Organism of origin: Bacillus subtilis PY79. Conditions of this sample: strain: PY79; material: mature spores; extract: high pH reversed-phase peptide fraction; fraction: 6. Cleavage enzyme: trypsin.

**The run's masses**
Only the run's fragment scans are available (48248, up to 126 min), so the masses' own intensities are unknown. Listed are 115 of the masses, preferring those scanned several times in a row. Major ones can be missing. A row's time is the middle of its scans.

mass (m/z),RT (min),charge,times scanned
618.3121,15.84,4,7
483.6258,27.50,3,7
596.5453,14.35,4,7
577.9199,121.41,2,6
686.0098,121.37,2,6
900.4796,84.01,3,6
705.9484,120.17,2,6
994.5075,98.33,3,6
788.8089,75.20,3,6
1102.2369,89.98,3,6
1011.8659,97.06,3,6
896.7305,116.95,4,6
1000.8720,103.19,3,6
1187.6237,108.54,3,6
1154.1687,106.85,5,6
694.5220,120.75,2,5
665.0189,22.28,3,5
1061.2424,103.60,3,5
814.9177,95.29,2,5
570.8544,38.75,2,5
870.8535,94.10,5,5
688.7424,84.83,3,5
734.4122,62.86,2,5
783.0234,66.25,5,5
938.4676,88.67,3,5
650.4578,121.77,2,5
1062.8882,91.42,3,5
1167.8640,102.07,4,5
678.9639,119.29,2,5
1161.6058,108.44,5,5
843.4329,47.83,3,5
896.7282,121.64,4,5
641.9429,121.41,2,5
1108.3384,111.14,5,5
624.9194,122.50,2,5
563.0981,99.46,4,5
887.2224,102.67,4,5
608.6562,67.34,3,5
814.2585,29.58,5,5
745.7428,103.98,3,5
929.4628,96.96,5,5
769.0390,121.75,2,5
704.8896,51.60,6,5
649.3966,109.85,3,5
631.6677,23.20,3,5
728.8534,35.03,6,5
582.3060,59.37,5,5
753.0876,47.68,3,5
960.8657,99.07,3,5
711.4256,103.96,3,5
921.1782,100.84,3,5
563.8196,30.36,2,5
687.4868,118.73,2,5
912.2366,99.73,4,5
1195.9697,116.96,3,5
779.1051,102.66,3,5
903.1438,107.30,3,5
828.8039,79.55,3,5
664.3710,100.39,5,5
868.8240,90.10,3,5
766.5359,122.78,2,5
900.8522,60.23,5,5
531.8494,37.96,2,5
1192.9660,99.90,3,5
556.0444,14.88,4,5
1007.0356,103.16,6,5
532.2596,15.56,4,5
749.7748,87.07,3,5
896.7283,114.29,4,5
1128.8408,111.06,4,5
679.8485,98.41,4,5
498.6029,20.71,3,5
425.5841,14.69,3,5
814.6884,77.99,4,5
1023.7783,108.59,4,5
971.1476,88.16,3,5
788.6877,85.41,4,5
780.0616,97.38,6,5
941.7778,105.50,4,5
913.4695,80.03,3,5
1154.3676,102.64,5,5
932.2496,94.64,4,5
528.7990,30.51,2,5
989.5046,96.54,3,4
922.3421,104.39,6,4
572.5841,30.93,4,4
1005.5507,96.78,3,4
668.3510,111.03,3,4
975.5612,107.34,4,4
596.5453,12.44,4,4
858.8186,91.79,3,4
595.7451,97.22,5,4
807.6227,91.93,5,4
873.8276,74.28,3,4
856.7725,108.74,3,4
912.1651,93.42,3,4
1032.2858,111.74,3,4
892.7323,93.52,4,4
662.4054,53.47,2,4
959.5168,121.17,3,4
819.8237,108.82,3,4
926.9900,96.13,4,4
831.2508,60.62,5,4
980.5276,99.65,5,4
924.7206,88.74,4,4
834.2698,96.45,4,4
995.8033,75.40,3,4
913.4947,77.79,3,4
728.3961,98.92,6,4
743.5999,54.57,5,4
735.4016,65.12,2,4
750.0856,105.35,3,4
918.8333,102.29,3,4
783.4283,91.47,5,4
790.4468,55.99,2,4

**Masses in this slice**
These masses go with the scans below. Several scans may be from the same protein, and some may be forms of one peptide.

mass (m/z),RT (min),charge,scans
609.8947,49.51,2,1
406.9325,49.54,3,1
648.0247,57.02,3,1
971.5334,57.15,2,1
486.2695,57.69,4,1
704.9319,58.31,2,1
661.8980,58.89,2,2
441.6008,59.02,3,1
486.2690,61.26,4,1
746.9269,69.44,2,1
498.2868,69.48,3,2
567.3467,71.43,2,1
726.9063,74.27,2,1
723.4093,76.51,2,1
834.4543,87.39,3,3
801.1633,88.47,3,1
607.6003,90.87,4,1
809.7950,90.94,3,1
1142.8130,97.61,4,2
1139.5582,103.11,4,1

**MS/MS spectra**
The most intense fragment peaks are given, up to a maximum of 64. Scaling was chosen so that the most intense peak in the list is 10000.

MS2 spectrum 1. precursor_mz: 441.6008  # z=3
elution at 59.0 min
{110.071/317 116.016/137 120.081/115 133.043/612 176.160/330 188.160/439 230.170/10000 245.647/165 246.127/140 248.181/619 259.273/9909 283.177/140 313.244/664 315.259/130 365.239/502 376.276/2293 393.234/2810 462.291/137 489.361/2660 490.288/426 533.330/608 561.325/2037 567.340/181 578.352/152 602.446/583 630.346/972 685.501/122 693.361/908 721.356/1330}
Sequence: (tmt)-YPAC(cam)ILK(tmt) (prob. 99%)
From: Iron-sulfur cluster assembly protein SufB (sufB, O32162)
Peak annotations: {"376.28": "y1+", "489.36": "y2+", "602.45": "y3+", "393.23": "b1+", "490.29": "b2+", "561.33": "b3+", "721.36": "b4+", "365.24": "a1+", "462.29": "a2+", "533.33": "a3+", "693.36": "a4+", "133.04": "imm C(cam)", "230.17": "tag ion"}

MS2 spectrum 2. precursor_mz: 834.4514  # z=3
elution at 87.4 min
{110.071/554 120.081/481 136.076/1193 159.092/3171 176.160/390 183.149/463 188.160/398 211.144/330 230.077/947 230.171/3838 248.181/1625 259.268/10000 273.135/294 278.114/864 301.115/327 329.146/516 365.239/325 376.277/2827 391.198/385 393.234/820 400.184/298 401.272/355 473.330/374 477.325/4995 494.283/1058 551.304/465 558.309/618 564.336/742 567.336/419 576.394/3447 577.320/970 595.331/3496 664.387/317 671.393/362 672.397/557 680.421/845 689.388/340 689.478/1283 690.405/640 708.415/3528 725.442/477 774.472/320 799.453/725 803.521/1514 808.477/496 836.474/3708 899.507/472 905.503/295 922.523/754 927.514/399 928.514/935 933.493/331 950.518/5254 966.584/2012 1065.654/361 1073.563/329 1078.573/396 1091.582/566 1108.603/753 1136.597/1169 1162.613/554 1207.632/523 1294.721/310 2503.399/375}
Sequence: (tmt)-YTTIQNWANN(deam)VYNLVTK(tmt) (prob. 55%); alternatively (tmt)-YTTIQNWAN(deam)NVYNLVTK(tmt) (prob. 40%)
From: Iron-sulfur cluster assembly protein SufB (sufB, O32162)
Peak annotations (top candidate): {"376.28": "y1+", "477.33": "y2+", "576.39": "y3+", "689.48": "y4+", "803.52": "y5+", "966.58": "y6+", "1065.65": "y7+", "1294.72": "y9+", "393.23": "b1+", "494.28": "b2+", "595.33": "b3+", "708.42": "b4+", "836.47": "b5+", "950.52": "b6+", "1136.60": "b7+", "1207.63": "b8+", "577.32": "b3-H2O+", "690.41": "b4-H2O+", "933.49": "b6-NH3+", "365.24": "a1+", "567.34": "a3+", "680.42": "a4+", "808.48": "a5+", "922.52": "a6+", "1108.60": "a7+", "230.08": "internal NN(deam)", "278.11": "internal YN", "301.12": "internal ANN(deam)", "329.15": "internal NN(deam)V", "391.20": "internal YNL", "400.18": "internal ANN(deam)V", "136.08": "imm Y", "159.09": "imm W", "230.17": "tag ion"}

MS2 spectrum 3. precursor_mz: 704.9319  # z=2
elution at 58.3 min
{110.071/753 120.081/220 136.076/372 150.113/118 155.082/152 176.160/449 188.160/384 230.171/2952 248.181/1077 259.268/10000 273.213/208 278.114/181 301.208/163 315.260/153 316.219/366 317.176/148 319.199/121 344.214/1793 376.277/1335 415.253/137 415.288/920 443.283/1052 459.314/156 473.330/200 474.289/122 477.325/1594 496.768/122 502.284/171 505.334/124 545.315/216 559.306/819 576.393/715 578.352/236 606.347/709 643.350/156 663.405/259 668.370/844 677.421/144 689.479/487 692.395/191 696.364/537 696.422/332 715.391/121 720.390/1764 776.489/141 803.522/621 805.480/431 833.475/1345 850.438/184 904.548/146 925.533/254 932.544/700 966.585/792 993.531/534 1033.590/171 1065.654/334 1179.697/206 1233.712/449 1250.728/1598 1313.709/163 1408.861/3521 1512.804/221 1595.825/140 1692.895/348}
Sequence: (tmt)-NVYNLVTK(tmt) (prob. 99%)
From: Iron-sulfur cluster assembly protein SufB (sufB, O32162)
Peak annotations: {"376.28": "y1+", "477.33": "y2+", "576.39": "y3+", "689.48": "y4+", "803.52": "y5+", "966.59": "y6+", "1065.65": "y7+", "344.21": "b1+", "443.28": "b2+", "606.35": "b3+", "720.39": "b4+", "833.48": "b5+", "932.54": "b6+", "1033.59": "b7+", "459.31": "y2-H2O+", "316.22": "a1+", "415.29": "a2+", "578.35": "a3+", "692.40": "a4+", "805.48": "a5+", "904.55": "a6+", "696.42": "precursor-NH3++", "1408.86": "precursor+", "136.08": "imm Y", "230.17": "tag ion"}

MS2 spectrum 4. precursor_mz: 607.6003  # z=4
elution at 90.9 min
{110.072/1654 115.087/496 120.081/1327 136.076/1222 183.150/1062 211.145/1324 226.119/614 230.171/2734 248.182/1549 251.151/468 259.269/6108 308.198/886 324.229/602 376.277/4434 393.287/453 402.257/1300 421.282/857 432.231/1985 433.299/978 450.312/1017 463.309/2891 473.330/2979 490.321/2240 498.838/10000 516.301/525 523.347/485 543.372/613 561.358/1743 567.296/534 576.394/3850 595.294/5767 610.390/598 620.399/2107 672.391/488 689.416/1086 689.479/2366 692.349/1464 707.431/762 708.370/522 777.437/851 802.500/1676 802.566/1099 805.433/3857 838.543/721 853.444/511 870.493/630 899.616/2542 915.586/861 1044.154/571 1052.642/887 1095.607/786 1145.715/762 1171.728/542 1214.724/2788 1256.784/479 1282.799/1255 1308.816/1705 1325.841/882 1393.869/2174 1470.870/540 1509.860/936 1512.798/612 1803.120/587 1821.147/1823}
Sequence: (tmt)-SDYPLLSEAGLHLLQAGGK(tmt) (prob. 90%)
From: Heptaprenyl diphosphate synthase component 2 (hepT, P31114)
Peak annotations: {"376.28": "y1+", "433.30": "y2+", "490.32": "y3+", "561.36": "y4+", "689.42": "y5+", "802.50": "y6+", "915.59": "y7+", "1052.64": "y8+", "1509.86": "y13+", "432.23": "b2+", "595.29": "b3+", "692.35": "b4+", "805.43": "b5+", "1512.80": "b12+", "672.39": "y5-NH3+", "567.30": "a3+", "777.44": "a5+", "324.23": "internal PLL", "110.07": "imm H", "136.08": "imm Y", "230.17": "tag ion"}

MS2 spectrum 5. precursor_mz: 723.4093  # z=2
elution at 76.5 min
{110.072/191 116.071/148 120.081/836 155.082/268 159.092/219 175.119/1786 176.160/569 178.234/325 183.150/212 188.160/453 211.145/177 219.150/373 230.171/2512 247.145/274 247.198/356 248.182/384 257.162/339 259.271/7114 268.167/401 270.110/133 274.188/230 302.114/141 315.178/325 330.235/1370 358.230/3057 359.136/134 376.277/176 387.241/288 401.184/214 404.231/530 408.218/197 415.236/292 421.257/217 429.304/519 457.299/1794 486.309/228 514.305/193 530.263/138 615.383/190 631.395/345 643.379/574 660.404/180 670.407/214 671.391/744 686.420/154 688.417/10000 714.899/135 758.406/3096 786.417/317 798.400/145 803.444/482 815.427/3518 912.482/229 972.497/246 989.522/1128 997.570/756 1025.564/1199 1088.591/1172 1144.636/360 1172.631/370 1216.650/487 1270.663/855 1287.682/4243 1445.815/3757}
Sequence: (tmt)-QVWDGPLFVR (prob. 99%)
From: NADPH dehydrogenase (namA, P54550)
Peak annotations: {"175.12": "y1+", "274.19": "y2+", "421.26": "y3+", "631.40": "y5+", "688.42": "y6+", "803.44": "y7+", "989.52": "y8+", "1088.59": "y9+", "358.23": "b1+", "457.30": "b2+", "643.38": "b3+", "758.41": "b4+", "815.43": "b5+", "912.48": "b6+", "1025.56": "b7+", "1172.63": "b8+", "257.16": "y2-NH3+", "404.23": "y3-NH3+", "671.39": "y6-NH3+", "786.42": "y7-NH3+", "972.50": "y8-NH3+", "798.40": "b5-NH3+", "330.24": "a1+", "429.30": "a2+", "615.38": "a3+", "997.57": "a7+", "1144.64": "a8+", "714.90": "precursor-NH3++", "1445.82": "precursor+", "155.08": "internal GP", "183.15": "internal PL-CO", "211.15": "internal PL", "219.15": "internal FV-CO", "247.15": "internal FV", "268.17": "internal GPL", "270.11": "internal DGP", "302.11": "internal WD", "359.14": "internal WDG", "401.18": "internal VWD", "415.24": "internal GPLF", "120.08": "imm F", "159.09": "imm W", "230.17": "tag ion"}

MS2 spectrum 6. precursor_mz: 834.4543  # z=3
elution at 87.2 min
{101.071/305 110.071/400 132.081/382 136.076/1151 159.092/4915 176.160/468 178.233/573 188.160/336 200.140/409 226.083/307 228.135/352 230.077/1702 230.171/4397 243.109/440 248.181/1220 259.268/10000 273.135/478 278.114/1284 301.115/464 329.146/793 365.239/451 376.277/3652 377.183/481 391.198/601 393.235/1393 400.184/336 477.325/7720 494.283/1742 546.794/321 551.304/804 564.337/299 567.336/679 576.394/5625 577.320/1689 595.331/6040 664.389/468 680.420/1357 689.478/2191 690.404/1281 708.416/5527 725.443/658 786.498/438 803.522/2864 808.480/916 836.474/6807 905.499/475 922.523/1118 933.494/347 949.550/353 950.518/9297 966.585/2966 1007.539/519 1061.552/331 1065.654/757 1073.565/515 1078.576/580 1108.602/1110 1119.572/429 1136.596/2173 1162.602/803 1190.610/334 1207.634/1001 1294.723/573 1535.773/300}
Against scan 3, the neutral mass is about 1092.49 Da heavier. Shared peaks include scan 3's y1+, y2+, y3+, y4+, y5+, y6+ and y7+. Moved by the same mass: scan 3's b2+ to 1535.77 (b11+ here).
Sequence: (tmt)-YTTIQNWANN(deam)VYNLVTK(tmt) (prob. 60%); alternatively (tmt)-YTTIQNWAN(deam)NVYNLVTK(tmt) (prob. 40%)
From: Iron-sulfur cluster assembly protein SufB (sufB, O32162)
Peak annotations (top candidate): {"376.28": "y1+", "477.33": "y2+", "576.39": "y3+", "689.48": "y4+", "803.52": "y5+", "966.59": "y6+", "1065.65": "y7+", "1294.72": "y9+", "393.24": "b1+", "494.28": "b2+", "595.33": "b3+", "708.42": "b4+", "836.47": "b5+", "950.52": "b6+", "1136.60": "b7+", "1207.63": "b8+", "1535.77": "b11+", "786.50": "y5-NH3+", "949.55": "y6-NH3+", "577.32": "b3-H2O+", "690.40": "b4-H2O+", "933.49": "b6-NH3+", "1119.57": "b7-NH3+", "1190.61": "b8-NH3+", "365.24": "a1+", "567.34": "a3+", "680.42": "a4+", "808.48": "a5+", "922.52": "a6+", "1108.60": "a7+", "200.14": "internal NL-CO", "228.14": "internal NL", "230.08": "internal NN(deam)", "243.11": "internal QN", "278.11": "internal YN", "301.12": "internal ANN(deam)", "329.15": "internal NN(deam)V", "377.18": "internal VYN", "391.20": "internal YNL", "400.18": "internal ANN(deam)V", "101.07": "imm Q", "136.08": "imm Y", "159.09": "imm W", "230.17": "tag ion"}

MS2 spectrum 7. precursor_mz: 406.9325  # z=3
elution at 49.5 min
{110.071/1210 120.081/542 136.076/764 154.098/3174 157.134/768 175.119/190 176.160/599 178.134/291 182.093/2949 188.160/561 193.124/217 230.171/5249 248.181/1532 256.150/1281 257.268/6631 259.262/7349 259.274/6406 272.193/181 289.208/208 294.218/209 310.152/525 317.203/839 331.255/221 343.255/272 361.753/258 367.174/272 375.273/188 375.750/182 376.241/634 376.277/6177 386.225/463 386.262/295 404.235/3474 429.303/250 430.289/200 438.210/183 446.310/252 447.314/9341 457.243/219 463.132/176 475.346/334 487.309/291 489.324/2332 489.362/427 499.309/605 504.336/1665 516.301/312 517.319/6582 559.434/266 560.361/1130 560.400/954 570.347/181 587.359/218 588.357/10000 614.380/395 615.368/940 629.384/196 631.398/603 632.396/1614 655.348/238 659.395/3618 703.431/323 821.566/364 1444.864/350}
Sequence: (tmt)-SSLAAIAK(tmt) (prob. 99%)
From: Heptaprenyl diphosphate synthase component 2 (hepT, P31114)
Peak annotations: {"376.28": "y1+", "447.31": "y2+", "560.40": "y3+", "317.20": "b1+", "404.24": "b2+", "517.32": "b3+", "588.36": "b4+", "659.40": "b5+", "429.30": "y2-H2O+", "430.29": "y2-NH3+", "272.19": "y3-NH3++", "386.23": "b2-H2O+", "499.31": "b3-H2O+", "570.35": "b4-H2O+", "289.21": "a1+", "376.24": "a2+", "489.32": "a3+", "560.36": "a4+", "631.40": "a5+", "230.17": "tag ion"}

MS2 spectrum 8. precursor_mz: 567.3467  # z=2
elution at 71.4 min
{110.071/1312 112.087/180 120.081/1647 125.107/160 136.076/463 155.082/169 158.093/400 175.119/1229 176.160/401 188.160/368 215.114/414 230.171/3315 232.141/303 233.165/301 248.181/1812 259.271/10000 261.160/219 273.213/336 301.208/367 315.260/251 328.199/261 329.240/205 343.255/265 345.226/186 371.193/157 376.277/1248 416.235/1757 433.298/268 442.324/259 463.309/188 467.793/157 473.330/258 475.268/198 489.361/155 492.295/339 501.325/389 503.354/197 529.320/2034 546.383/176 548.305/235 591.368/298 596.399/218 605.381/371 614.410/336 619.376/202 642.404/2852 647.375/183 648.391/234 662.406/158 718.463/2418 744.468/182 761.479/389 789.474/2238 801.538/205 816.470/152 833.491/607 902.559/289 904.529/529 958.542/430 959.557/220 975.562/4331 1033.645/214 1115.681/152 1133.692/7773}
Sequence: (tmt)-ADLIFIGR (prob. 99%)
From: NADPH dehydrogenase (namA, P54550)
Peak annotations: {"175.12": "y1+", "232.14": "y2+", "345.23": "y3+", "492.30": "y4+", "605.38": "y5+", "718.46": "y6+", "833.49": "y7+", "301.21": "b1+", "416.24": "b2+", "529.32": "b3+", "642.40": "b4+", "789.47": "b5+", "902.56": "b6+", "158.09": "y1-NH3+", "215.11": "y2-NH3+", "328.20": "y3-NH3+", "475.27": "y4-NH3+", "816.47": "y7-NH3+", "273.21": "a1+", "501.33": "a3+", "614.41": "a4+", "761.48": "a5+", "1133.69": "precursor+", "112.09": "imm R-NH3", "120.08": "imm F", "230.17": "tag ion"}

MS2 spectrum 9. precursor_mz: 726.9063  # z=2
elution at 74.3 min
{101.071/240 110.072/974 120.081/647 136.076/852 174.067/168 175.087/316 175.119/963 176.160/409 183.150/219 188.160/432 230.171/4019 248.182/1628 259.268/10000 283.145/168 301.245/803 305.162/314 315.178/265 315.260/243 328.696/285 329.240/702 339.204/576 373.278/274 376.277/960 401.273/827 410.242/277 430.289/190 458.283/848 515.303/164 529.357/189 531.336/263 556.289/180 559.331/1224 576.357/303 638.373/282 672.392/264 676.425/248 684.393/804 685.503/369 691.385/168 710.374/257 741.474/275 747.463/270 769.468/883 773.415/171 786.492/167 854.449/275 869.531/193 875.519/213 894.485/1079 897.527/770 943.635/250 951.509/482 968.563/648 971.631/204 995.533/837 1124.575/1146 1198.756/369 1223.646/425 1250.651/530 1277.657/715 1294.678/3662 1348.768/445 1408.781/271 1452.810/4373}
Sequence: (tmt)-VETPLQAYFR (prob. 99%)
From: Iron-sulfur cluster assembly protein SufB (sufB, O32162)
Peak annotations: {"175.12": "y1+", "556.29": "y4+", "894.49": "y7+", "995.53": "y8+", "1124.58": "y9+", "329.24": "b1+", "458.28": "b2+", "559.33": "b3+", "769.47": "b5+", "897.53": "b6+", "968.56": "b7+", "305.16": "y2-NH3+", "638.37": "b4-H2O+", "301.25": "a1+", "430.29": "a2+", "531.34": "a3+", "741.47": "a5+", "869.53": "a6+", "1452.81": "precursor+", "339.20": "internal PLQ", "410.24": "internal PLQA", "101.07": "imm Q", "120.08": "imm F", "136.08": "imm Y", "230.17": "tag ion"}

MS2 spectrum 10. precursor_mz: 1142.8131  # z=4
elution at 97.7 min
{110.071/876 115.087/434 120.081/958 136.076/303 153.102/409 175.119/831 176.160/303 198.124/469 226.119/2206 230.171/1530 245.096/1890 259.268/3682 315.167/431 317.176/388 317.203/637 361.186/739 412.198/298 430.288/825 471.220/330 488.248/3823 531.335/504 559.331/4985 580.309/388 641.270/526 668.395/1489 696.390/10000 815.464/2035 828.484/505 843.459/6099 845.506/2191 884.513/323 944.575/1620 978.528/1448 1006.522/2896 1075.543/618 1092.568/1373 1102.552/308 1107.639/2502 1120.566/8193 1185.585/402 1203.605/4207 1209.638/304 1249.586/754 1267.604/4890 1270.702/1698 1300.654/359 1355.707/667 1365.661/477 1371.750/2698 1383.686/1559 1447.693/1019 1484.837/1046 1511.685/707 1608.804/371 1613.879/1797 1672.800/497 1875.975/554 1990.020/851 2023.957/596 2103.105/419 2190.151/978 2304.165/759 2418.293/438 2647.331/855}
Sequence: (tmt)-SLEHFYNM(ox)PM(ox)PQWGGDLNSLNFDEITYYVK(tmt)PSER (prob. 90%)
From: Iron-sulfur cluster assembly protein SufB (sufB, O32162)
Peak annotations: {"175.12": "y1+", "488.25": "y4+", "845.51": "y5+", "944.58": "y6+", "1107.64": "y7+", "1270.70": "y8+", "1371.75": "y9+", "1484.84": "y10+", "1613.88": "y11+", "1875.98": "y13+", "1990.02": "y14+", "2103.11": "y15+", "2190.15": "y16+", "2304.17": "y17+", "317.20": "b1+", "430.29": "b2+", "559.33": "b3+", "696.39": "b4+", "843.46": "b5+", "1006.52": "b6+", "1120.57": "b7+", "1267.60": "b8+", "1511.69": "b10+", "471.22": "y4-NH3+", "828.48": "y5-NH3+", "1102.55": "b7-H2O+", "1203.61": "b8-CH4SO+", "1249.59": "b8-H2O+", "1300.65": "b9-CH4SO+", "1447.69": "b10-CH4SO+", "1672.80": "b12-CH4SO+", "531.34": "a3+", "668.40": "a4+", "815.46": "a5+", "978.53": "a6+", "1092.57": "a7+", "198.12": "internal PQ-CO", "226.12": "internal PQ", "245.10": "internal M(ox)P", "315.17": "internal LNS", "412.20": "internal PQW", "641.27": "internal PQWGGD", "110.07": "imm H", "120.08": "imm F", "136.08": "imm Y", "230.17": "tag ion"}

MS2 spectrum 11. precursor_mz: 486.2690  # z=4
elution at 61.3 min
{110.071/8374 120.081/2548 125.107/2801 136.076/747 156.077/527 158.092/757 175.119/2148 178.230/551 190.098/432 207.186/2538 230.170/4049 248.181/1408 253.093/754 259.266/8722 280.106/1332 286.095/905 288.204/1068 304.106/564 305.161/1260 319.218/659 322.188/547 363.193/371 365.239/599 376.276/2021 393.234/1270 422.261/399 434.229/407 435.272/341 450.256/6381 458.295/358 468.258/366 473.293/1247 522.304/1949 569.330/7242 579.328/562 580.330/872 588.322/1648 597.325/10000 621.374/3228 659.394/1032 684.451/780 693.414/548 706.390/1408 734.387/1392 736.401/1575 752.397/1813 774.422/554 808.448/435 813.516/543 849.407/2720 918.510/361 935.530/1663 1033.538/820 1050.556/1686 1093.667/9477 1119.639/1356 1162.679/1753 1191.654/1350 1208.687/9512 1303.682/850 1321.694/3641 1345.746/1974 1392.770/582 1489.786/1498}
Sequence: (tmt)-YGFHDK(tmt)DVSIFR (prob. 99%)
From: Iron-sulfur cluster assembly protein SufB (sufB, O32162)
Peak annotations: {"175.12": "y1+", "322.19": "y2+", "435.27": "y3+", "522.30": "y4+", "621.37": "y5+", "736.40": "y6+", "1093.67": "y7+", "1208.69": "y8+", "1345.75": "y9+", "393.23": "b1+", "450.26": "b2+", "597.33": "b3+", "734.39": "b4+", "849.41": "b5+", "1321.69": "b7+", "158.09": "y1-NH3+", "305.16": "y2-NH3+", "1191.65": "y8-NH3+", "1303.68": "b7-H2O+", "1489.79": "b9-H2O+", "365.24": "a1+", "422.26": "a2+", "569.33": "a3+", "706.39": "a4+", "253.09": "internal HD", "473.29": "internal DK(tmt)", "588.32": "internal DK(tmt)D", "659.39": "internal K(tmt)DVS", "110.07": "imm H", "120.08": "imm F", "136.08": "imm Y", "230.17": "tag ion"}

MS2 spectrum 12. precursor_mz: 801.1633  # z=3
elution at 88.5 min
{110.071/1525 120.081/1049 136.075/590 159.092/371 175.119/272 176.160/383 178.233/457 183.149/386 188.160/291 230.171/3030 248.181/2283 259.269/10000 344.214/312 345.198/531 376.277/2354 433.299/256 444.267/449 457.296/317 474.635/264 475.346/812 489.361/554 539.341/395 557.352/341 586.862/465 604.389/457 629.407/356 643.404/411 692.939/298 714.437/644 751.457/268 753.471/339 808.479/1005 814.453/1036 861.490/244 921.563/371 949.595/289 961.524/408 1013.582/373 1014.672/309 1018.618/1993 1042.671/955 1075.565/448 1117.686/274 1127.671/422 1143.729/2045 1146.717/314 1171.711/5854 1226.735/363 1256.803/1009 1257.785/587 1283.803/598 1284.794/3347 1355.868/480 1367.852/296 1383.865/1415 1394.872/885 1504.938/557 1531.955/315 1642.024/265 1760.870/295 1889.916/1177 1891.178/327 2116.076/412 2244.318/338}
Sequence: (tmt)-DVIK(tmt)QELVPLGFEVK(tmt) (prob. 99%)
From: Uroporphyrinogen-III synthase (hemD, P21248)
Peak annotations: {"376.28": "y1+", "475.35": "y2+", "604.39": "y3+", "751.46": "y4+", "808.48": "y5+", "921.56": "y6+", "1018.62": "y7+", "1117.69": "y8+", "345.20": "b1+", "444.27": "b2+", "557.35": "b3+", "1042.67": "b5+", "1171.71": "b6+", "1284.79": "b7+", "1383.87": "b8+", "539.34": "b3-H2O+", "1014.67": "a5+", "1256.80": "a7+", "1355.87": "a8+", "120.08": "imm F", "230.17": "tag ion"}

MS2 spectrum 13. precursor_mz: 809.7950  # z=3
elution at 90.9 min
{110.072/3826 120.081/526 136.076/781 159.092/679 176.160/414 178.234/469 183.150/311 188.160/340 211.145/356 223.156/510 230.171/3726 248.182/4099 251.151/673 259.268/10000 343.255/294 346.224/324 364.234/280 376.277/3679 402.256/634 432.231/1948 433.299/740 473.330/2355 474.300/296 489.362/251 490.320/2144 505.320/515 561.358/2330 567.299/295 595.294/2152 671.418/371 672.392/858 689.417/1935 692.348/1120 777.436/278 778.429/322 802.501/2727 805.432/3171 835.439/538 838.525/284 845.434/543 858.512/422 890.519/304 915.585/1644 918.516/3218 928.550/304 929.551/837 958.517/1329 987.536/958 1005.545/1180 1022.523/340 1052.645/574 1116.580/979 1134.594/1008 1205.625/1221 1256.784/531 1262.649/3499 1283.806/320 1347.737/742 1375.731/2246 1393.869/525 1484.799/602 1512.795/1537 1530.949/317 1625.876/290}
Same neutral mass as scan 4, in a different charge state and at about the same time. The peaks in common include scan 4's y1+, y2+, y3+, y4+, y5+, y6+, y7+ and y8+.
Sequence: (tmt)-SDYPLLSEAGLHLLQAGGK(tmt) (prob. 99%)
From: Heptaprenyl diphosphate synthase component 2 (hepT, P31114)
Peak annotations: {"376.28": "y1+", "433.30": "y2+", "490.32": "y3+", "561.36": "y4+", "689.42": "y5+", "802.50": "y6+", "915.59": "y7+", "1052.65": "y8+", "432.23": "b2+", "595.29": "b3+", "692.35": "b4+", "805.43": "b5+", "918.52": "b6+", "1005.55": "b7+", "1134.59": "b8+", "1205.63": "b9+", "1262.65": "b10+", "1375.73": "b11+", "1512.80": "b12+", "1625.88": "b13+", "672.39": "y5-NH3+", "987.54": "b7-H2O+", "1116.58": "b8-H2O+", "567.30": "a3+", "777.44": "a5+", "890.52": "a6+", "1347.74": "a11+", "1484.80": "a12+", "183.15": "internal PL-CO", "211.15": "internal PL", "223.16": "internal LH-CO", "251.15": "internal LH", "364.23": "internal LHL", "110.07": "imm H", "136.08": "imm Y", "230.17": "tag ion"}

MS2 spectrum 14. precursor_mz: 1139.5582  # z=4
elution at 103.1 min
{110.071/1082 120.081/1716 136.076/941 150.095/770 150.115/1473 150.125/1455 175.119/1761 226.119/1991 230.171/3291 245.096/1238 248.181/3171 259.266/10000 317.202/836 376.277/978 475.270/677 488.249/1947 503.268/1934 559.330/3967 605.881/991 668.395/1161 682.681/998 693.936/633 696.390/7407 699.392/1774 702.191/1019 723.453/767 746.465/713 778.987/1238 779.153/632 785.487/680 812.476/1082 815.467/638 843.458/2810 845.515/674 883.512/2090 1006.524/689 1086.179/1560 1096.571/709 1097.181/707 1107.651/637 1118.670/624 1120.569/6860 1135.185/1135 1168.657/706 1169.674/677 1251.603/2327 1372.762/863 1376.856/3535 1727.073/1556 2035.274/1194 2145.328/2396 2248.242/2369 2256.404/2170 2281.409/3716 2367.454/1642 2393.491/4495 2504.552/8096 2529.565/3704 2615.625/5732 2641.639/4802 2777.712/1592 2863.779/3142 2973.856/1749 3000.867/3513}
Sequence: (tmt)-SLEHFYNMPM(ox)PQWGGDLNSLNFDEITYYVK(tmt)PSER as its M+3 isotope (prob. 70%); alternatively (tmt)-SLEHFYNMPMPQW(ox)GGDLNSLNFDEITYYVK(tmt)PSER as its M+3 isotope (prob. 5%)
From: Iron-sulfur cluster assembly protein SufB (sufB, O32162), if the peptide is right
Peak annotations (top candidate): {"175.12": "y1+", "488.25": "y4+", "845.52": "y5+", "1107.65": "y7+", "317.20": "b1+", "559.33": "b3+", "696.39": "b4+", "843.46": "b5+", "1006.52": "b6+", "1120.57": "b7+", "1251.60": "b8+", "668.40": "a4+", "815.47": "a5+", "110.07": "imm H", "120.08": "imm F", "136.08": "imm Y", "230.17": "tag ion"}

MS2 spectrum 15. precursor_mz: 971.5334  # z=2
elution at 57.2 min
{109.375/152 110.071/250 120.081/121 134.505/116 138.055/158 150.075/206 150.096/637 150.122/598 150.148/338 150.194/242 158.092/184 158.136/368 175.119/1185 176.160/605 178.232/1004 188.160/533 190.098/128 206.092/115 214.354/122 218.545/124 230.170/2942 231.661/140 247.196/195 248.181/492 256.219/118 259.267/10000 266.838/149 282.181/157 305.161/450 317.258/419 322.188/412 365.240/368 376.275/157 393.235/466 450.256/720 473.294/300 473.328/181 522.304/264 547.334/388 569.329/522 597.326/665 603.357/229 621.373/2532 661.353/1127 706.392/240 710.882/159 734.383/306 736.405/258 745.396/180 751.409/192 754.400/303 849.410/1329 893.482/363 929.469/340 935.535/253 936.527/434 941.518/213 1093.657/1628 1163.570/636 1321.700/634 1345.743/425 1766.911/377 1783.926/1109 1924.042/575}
The same neutral mass as scan 11, in a different charge state, but 4 min earlier. Recurring here: that scan's b7+, y1+, y2+, y4+, y5+, y6+, y7+ and y9+.
Sequence: (tmt)-YGFHDK(tmt)DVSIFR (prob. 99%)
From: Iron-sulfur cluster assembly protein SufB (sufB, O32162)
Peak annotations: {"175.12": "y1+", "322.19": "y2+", "522.30": "y4+", "621.37": "y5+", "736.41": "y6+", "1093.66": "y7+", "547.33": "y7++", "1345.74": "y9+", "393.24": "b1+", "450.26": "b2+", "597.33": "b3+", "734.38": "b4+", "849.41": "b5+", "1321.70": "b7+", "661.35": "b7++", "710.88": "b8++", "754.40": "b9++", "158.09": "y1-NH3+", "305.16": "y2-NH3+", "603.36": "y5-H2O+", "745.40": "b9-H2O++", "365.24": "a1+", "569.33": "a3+", "706.39": "a4+", "110.07": "imm H", "120.08": "imm F", "230.17": "tag ion"}

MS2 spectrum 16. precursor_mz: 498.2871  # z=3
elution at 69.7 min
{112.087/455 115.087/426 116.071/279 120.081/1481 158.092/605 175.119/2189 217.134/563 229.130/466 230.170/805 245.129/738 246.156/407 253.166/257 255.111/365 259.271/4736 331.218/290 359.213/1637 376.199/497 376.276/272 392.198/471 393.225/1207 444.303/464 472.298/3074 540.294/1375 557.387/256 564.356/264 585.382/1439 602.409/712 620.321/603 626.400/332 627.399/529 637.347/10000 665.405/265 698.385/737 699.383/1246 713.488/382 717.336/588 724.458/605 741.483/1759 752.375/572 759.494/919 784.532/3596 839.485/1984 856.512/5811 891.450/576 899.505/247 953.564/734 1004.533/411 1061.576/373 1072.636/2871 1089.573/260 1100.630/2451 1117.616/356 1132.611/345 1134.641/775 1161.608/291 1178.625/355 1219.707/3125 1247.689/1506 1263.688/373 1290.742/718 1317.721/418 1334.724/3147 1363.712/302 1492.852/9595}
Sequence: (tmt)-ELLRDPFFAR (prob. 99%)
From: NADPH dehydrogenase (namA, P54550)
Peak annotations: {"175.12": "y1+", "246.16": "y2+", "393.23": "y3+", "540.29": "y4+", "637.35": "y5+", "752.38": "y6+", "1134.64": "y9+", "359.21": "b1+", "472.30": "b2+", "585.38": "b3+", "741.48": "b4+", "856.51": "b5+", "953.56": "b6+", "1100.63": "b7+", "158.09": "y1-NH3+", "229.13": "y2-NH3+", "376.20": "y3-NH3+", "620.32": "y5-NH3+", "891.45": "y7-NH3+", "1004.53": "y8-NH3+", "1117.62": "y9-NH3+", "724.46": "b4-NH3+", "839.49": "b5-NH3+", "331.22": "a1+", "444.30": "a2+", "557.39": "a3+", "713.49": "a4+", "1072.64": "a7+", "1492.85": "precursor+", "217.13": "internal PF-CO", "245.13": "internal PF", "392.20": "internal PFF", "112.09": "imm R-NH3", "120.08": "imm F", "230.17": "tag ion"}

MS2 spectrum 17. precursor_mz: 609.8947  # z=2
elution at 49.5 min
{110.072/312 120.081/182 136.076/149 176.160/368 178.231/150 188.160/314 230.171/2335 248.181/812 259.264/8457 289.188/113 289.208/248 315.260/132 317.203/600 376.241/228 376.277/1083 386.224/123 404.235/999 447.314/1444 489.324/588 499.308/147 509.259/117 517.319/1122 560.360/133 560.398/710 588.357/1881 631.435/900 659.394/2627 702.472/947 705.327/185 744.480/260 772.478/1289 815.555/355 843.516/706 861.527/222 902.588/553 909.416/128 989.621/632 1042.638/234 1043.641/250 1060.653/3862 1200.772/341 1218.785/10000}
Same neutral mass as scan 7, at another charge and at about the same time. The peaks in common include that scan's b1+, b2+, b3+, b4+, b5+, y1+, y2+ and y3+.
Sequence: (tmt)-SSLAAIAK(tmt) (prob. 99%)
From: Heptaprenyl diphosphate synthase component 2 (hepT, P31114)
Peak annotations: {"376.28": "y1+", "447.31": "y2+", "560.40": "y3+", "631.44": "y4+", "702.47": "y5+", "815.56": "y6+", "902.59": "y7+", "317.20": "b1+", "404.24": "b2+", "517.32": "b3+", "588.36": "b4+", "659.39": "b5+", "772.48": "b6+", "843.52": "b7+", "386.22": "b2-H2O+", "499.31": "b3-H2O+", "289.21": "a1+", "376.24": "a2+", "489.32": "a3+", "560.36": "a4+", "744.48": "a6+", "1218.79": "precursor+", "230.17": "tag ion"}

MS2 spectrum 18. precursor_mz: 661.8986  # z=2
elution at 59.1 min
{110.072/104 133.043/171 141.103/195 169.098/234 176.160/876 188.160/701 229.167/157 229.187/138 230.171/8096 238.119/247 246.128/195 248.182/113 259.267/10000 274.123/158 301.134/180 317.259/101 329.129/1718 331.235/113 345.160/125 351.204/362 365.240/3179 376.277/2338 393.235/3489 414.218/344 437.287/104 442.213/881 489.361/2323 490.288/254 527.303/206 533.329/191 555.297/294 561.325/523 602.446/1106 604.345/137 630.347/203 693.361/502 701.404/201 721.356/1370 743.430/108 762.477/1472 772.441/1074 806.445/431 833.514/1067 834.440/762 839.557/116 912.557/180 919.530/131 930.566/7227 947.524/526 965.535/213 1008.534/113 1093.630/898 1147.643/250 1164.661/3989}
The same neutral mass as scan 1, in a different charge state and at about the same time. The peaks in common include scan 1's b1+, b2+, b3+, b4+, y1+, y2+ and y3+.
Sequence: (tmt)-YPAC(cam)ILK(tmt) (prob. 99%)
From: Iron-sulfur cluster assembly protein SufB (sufB, O32162)
Peak annotations: {"376.28": "y1+", "489.36": "y2+", "602.45": "y3+", "762.48": "y4+", "833.51": "y5+", "930.57": "y6+", "393.24": "b1+", "490.29": "b2+", "561.33": "b3+", "721.36": "b4+", "834.44": "b5+", "947.52": "b6+", "365.24": "a1+", "533.33": "a3+", "693.36": "a4+", "806.45": "a5+", "919.53": "a6+", "141.10": "internal PA-CO", "169.10": "internal PA", "246.13": "internal C(cam)I-CO", "274.12": "internal C(cam)I", "329.13": "internal PAC(cam)", "345.16": "internal AC(cam)I", "442.21": "internal PAC(cam)I", "555.30": "internal PAC(cam)IL", "133.04": "imm C(cam)", "230.17": "tag ion"}

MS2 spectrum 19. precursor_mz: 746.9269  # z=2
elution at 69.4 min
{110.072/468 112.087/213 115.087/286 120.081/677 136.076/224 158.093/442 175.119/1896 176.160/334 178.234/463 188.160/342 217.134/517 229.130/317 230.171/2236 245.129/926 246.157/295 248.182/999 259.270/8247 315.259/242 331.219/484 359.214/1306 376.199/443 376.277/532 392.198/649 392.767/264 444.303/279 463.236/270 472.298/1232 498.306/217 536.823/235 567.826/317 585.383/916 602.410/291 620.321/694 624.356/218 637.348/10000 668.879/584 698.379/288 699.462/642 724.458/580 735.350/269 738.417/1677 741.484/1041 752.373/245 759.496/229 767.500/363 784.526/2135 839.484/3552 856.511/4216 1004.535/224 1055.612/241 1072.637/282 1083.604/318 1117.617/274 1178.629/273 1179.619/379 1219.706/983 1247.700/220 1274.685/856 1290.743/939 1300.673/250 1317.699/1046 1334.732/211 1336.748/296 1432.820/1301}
Same neutral mass as scan 16, in a different charge state and at about the same time. Recurring here: that scan's b2+, b3+, b4+, b5+, y1+, y2+, y5+ and y6+.
Sequence: (tmt)-ELLRDPFFAR (prob. 99%)
From: NADPH dehydrogenase (namA, P54550)
Peak annotations: {"175.12": "y1+", "246.16": "y2+", "637.35": "y5+", "752.37": "y6+", "567.83": "y9++", "359.21": "b1+", "472.30": "b2+", "585.38": "b3+", "741.48": "b4+", "856.51": "b5+", "1247.70": "b8+", "624.36": "b8++", "158.09": "y1-NH3+", "229.13": "y2-NH3+", "376.20": "y3-NH3+", "620.32": "y5-NH3+", "735.35": "y6-NH3+", "1004.54": "y8-NH3+", "1117.62": "y9-NH3+", "724.46": "b4-NH3+", "839.48": "b5-NH3+", "1083.60": "b7-NH3+", "331.22": "a1+", "444.30": "a2+", "1219.71": "a8+", "738.42": "precursor-NH3++", "217.13": "internal PF-CO", "245.13": "internal PF", "392.20": "internal PFF", "463.24": "internal PFFA", "498.31": "internal LLRD", "112.09": "imm R-NH3", "120.08": "imm F", "230.17": "tag ion"}

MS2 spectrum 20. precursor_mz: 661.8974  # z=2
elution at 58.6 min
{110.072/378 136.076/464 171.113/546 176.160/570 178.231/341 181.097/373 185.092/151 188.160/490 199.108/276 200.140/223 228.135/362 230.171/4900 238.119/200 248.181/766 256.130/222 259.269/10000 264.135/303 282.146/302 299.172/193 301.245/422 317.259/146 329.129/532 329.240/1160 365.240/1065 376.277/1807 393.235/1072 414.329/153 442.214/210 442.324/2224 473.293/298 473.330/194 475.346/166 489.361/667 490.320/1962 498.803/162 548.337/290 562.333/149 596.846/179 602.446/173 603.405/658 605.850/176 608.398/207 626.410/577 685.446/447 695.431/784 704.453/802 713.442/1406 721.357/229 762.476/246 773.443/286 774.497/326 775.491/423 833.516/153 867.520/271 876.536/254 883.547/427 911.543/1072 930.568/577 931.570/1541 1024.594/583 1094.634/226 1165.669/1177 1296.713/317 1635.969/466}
The same neutral mass as scan 1, in a different charge state and at about the same time. The peaks in common include that scan's b1+, b4+, y1+, y2+ and y3+.
Sequence: (tmt)-YPAC(cam)ILK(tmt) (prob. 90%)
From: Iron-sulfur cluster assembly protein SufB (sufB, O32162)
Peak annotations: {"376.28": "y1+", "489.36": "y2+", "602.45": "y3+", "762.48": "y4+", "833.52": "y5+", "930.57": "y6+", "393.24": "b1+", "721.36": "b4+", "365.24": "a1+", "136.08": "imm Y", "230.17": "tag ion"}
Likely interfering peptide: (tmt)-VLPSSPTPTTATINK(tmt), 3+, precursor 662.40. Ions: b2+ 442.32, y2+ 490.32, y3+ 603.41, b4+ 626.41, y4+ 704.45, b5+ 713.44, y5+ 775.49, y6+ 876.54, b7+ 911.54

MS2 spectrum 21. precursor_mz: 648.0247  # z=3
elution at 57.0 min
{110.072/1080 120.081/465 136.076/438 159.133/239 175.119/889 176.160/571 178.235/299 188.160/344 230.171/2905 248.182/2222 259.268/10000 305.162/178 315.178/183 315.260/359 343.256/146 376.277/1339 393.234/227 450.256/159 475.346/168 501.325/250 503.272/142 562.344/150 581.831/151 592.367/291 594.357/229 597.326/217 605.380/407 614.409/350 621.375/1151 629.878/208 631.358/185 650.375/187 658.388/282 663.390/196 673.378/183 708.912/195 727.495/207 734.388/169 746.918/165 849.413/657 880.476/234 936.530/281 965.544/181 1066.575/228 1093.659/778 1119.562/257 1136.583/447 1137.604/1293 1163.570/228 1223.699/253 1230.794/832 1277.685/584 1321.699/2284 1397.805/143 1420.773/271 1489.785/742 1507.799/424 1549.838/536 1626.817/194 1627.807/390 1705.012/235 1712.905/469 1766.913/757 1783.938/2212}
Same neutral mass as scan 15, in a different charge state and at about the same time. Shared peaks include that scan's b2+, b3+, b4+, b5+, b7+, y1+, y5+ and y7+.
Sequence: (tmt)-YGFHDK(tmt)DVSIFR (prob. 99%)
From: Iron-sulfur cluster assembly protein SufB (sufB, O32162)
Peak annotations: {"175.12": "y1+", "621.38": "y5+", "1093.66": "y7+", "673.38": "y9++", "746.92": "y10++", "1549.84": "y11+", "393.23": "b1+", "450.26": "b2+", "597.33": "b3+", "734.39": "b4+", "849.41": "b5+", "1321.70": "b7+", "1420.77": "b8+", "1507.80": "b9+", "305.16": "y2-NH3+", "1489.79": "b9-H2O+", "110.07": "imm H", "120.08": "imm F", "136.08": "imm Y", "230.17": "tag ion"}

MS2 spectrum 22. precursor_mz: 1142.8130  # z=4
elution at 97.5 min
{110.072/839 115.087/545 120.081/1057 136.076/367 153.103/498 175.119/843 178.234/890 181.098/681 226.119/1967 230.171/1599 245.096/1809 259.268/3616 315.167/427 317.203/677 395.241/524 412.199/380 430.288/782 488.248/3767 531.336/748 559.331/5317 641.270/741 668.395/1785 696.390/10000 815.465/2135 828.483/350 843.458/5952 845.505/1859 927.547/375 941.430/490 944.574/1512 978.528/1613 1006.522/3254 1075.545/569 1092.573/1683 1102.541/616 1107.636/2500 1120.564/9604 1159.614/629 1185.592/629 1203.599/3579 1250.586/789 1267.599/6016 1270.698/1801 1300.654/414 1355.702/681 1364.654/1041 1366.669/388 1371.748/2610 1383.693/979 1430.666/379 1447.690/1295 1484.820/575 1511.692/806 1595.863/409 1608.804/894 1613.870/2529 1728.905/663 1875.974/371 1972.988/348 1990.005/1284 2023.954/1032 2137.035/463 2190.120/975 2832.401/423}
The same precursor as scan 10 and at about the same time. Recurring here: scan 10's y6+, y7+, y8+, y9+, y11+, y13+, y14+ and y16+.
Sequence: (tmt)-SLEHFYNM(ox)PM(ox)PQWGGDLNSLNFDEITYYVK(tmt)PSER (prob. 90%)
From: Iron-sulfur cluster assembly protein SufB (sufB, O32162)
Peak annotations: {"175.12": "y1+", "488.25": "y4+", "845.51": "y5+", "944.57": "y6+", "1107.64": "y7+", "1270.70": "y8+", "1371.75": "y9+", "1613.87": "y11+", "1728.91": "y12+", "1875.97": "y13+", "1990.01": "y14+", "2190.12": "y16+", "2832.40": "y22+", "317.20": "b1+", "430.29": "b2+", "559.33": "b3+", "696.39": "b4+", "843.46": "b5+", "1006.52": "b6+", "1120.56": "b7+", "1267.60": "b8+", "1364.65": "b9+", "1511.69": "b10+", "828.48": "y5-NH3+", "927.55": "y6-NH3+", "1595.86": "y11-H2O+", "1972.99": "y14-NH3+", "1203.60": "b8-CH4SO+", "1300.65": "b9-CH4SO+", "1447.69": "b10-CH4SO+", "531.34": "a3+", "668.40": "a4+", "815.47": "a5+", "978.53": "a6+", "1092.57": "a7+", "226.12": "internal PQ", "245.10": "internal M(ox)P", "315.17": "internal LNS", "412.20": "internal PQW", "641.27": "internal PQWGGD", "110.07": "imm H", "120.08": "imm F", "136.08": "imm Y", "230.17": "tag ion"}

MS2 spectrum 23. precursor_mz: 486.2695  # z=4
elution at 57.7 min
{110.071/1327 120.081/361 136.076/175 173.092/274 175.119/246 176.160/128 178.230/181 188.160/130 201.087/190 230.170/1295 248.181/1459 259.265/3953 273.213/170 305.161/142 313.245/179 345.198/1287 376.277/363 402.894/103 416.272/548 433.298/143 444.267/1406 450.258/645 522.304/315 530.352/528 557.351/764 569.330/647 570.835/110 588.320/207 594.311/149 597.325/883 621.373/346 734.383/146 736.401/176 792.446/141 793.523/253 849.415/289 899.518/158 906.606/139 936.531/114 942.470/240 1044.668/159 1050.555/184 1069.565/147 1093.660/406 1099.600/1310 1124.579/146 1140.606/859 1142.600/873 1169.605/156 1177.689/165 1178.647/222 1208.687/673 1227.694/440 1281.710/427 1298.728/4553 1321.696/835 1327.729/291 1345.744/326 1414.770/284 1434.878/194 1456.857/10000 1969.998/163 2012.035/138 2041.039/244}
Same precursor as scan 11, but 4 min earlier. The peaks in common include that scan's b7+, y1+, y4+, y5+, y6+, y7+, y8+ and y9+.
Sequence: (tmt)-YGFHDK(tmt)DVSIFR (prob. 99%)
From: Iron-sulfur cluster assembly protein SufB (sufB, O32162)
Peak annotations: {"175.12": "y1+", "522.30": "y4+", "621.37": "y5+", "736.40": "y6+", "1093.66": "y7+", "1208.69": "y8+", "1345.74": "y9+", "450.26": "b2+", "597.33": "b3+", "734.38": "b4+", "849.42": "b5+", "402.89": "b6+++", "1321.70": "b7+", "305.16": "y2-NH3+", "1327.73": "y9-H2O+", "569.33": "a3+", "110.07": "imm H", "120.08": "imm F", "136.08": "imm Y", "230.17": "tag ion"}

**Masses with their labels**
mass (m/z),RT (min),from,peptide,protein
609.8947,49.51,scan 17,(tmt)-SSLAAIAK(tmt),hepT
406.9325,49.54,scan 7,(tmt)-SSLAAIAK(tmt),hepT
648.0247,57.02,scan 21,(tmt)-YGFHDK(tmt)DVSIFR,sufB
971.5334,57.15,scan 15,(tmt)-YGFHDK(tmt)DVSIFR,sufB
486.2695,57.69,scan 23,(tmt)-YGFHDK(tmt)DVSIFR,sufB
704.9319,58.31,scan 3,(tmt)-NVYNLVTK(tmt),sufB
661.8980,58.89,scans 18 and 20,(tmt)-YPAC(cam)ILK(tmt),sufB
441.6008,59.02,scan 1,(tmt)-YPAC(cam)ILK(tmt),sufB
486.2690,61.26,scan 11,(tmt)-YGFHDK(tmt)DVSIFR,sufB
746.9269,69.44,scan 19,(tmt)-ELLRDPFFAR,namA
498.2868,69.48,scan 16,(tmt)-ELLRDPFFAR,namA
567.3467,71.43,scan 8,(tmt)-ADLIFIGR,namA
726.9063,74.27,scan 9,(tmt)-VETPLQAYFR,sufB
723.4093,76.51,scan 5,(tmt)-QVWDGPLFVR,namA
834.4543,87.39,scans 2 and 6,(tmt)-YTTIQNWANN(deam)VYNLVTK(tmt) (site uncertain),sufB
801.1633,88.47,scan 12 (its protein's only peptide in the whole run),(tmt)-DVIK(tmt)QELVPLGFEVK(tmt),hemD (rests on one peptide)
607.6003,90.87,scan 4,(tmt)-SDYPLLSEAGLHLLQAGGK(tmt),hepT
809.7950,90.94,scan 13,(tmt)-SDYPLLSEAGLHLLQAGGK(tmt),hepT
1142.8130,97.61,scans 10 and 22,(tmt)-SLEHFYNM(ox)PM(ox)PQWGGDLNSLNFDEITYYVK(tmt)PSER,sufB
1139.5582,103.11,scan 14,(tmt)-SLEHFYNMPM(ox)PQWGGDLNSLNFDEITYYVK(tmt)PSER as its M+3 isotope (uncertain),"sufB, if the peptide is right"

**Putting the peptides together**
- Scans 1, 2, 3, 6, 9, 10, 11, 15, 18, 20, 21, 22 and 23: 6 peptides of Iron-sulfur cluster assembly protein SufB (sufB, O32162). These scans cover residues 13-24, 54-87, 194-203, 258-274 and 299-305 of its 465 residues. Scan 14 may belong here too.
- Scans 4, 7, 13 and 17: 2 peptides of Heptaprenyl diphosphate synthase component 2 (hepT, P31114). These scans cover residues 55-73 and 334-341 of its 348 residues.
- Scans 5, 8, 16 and 19: 3 peptides of NADPH dehydrogenase (namA, P54550). These scans cover residues 206-215 and 301-318 of its 338 residues.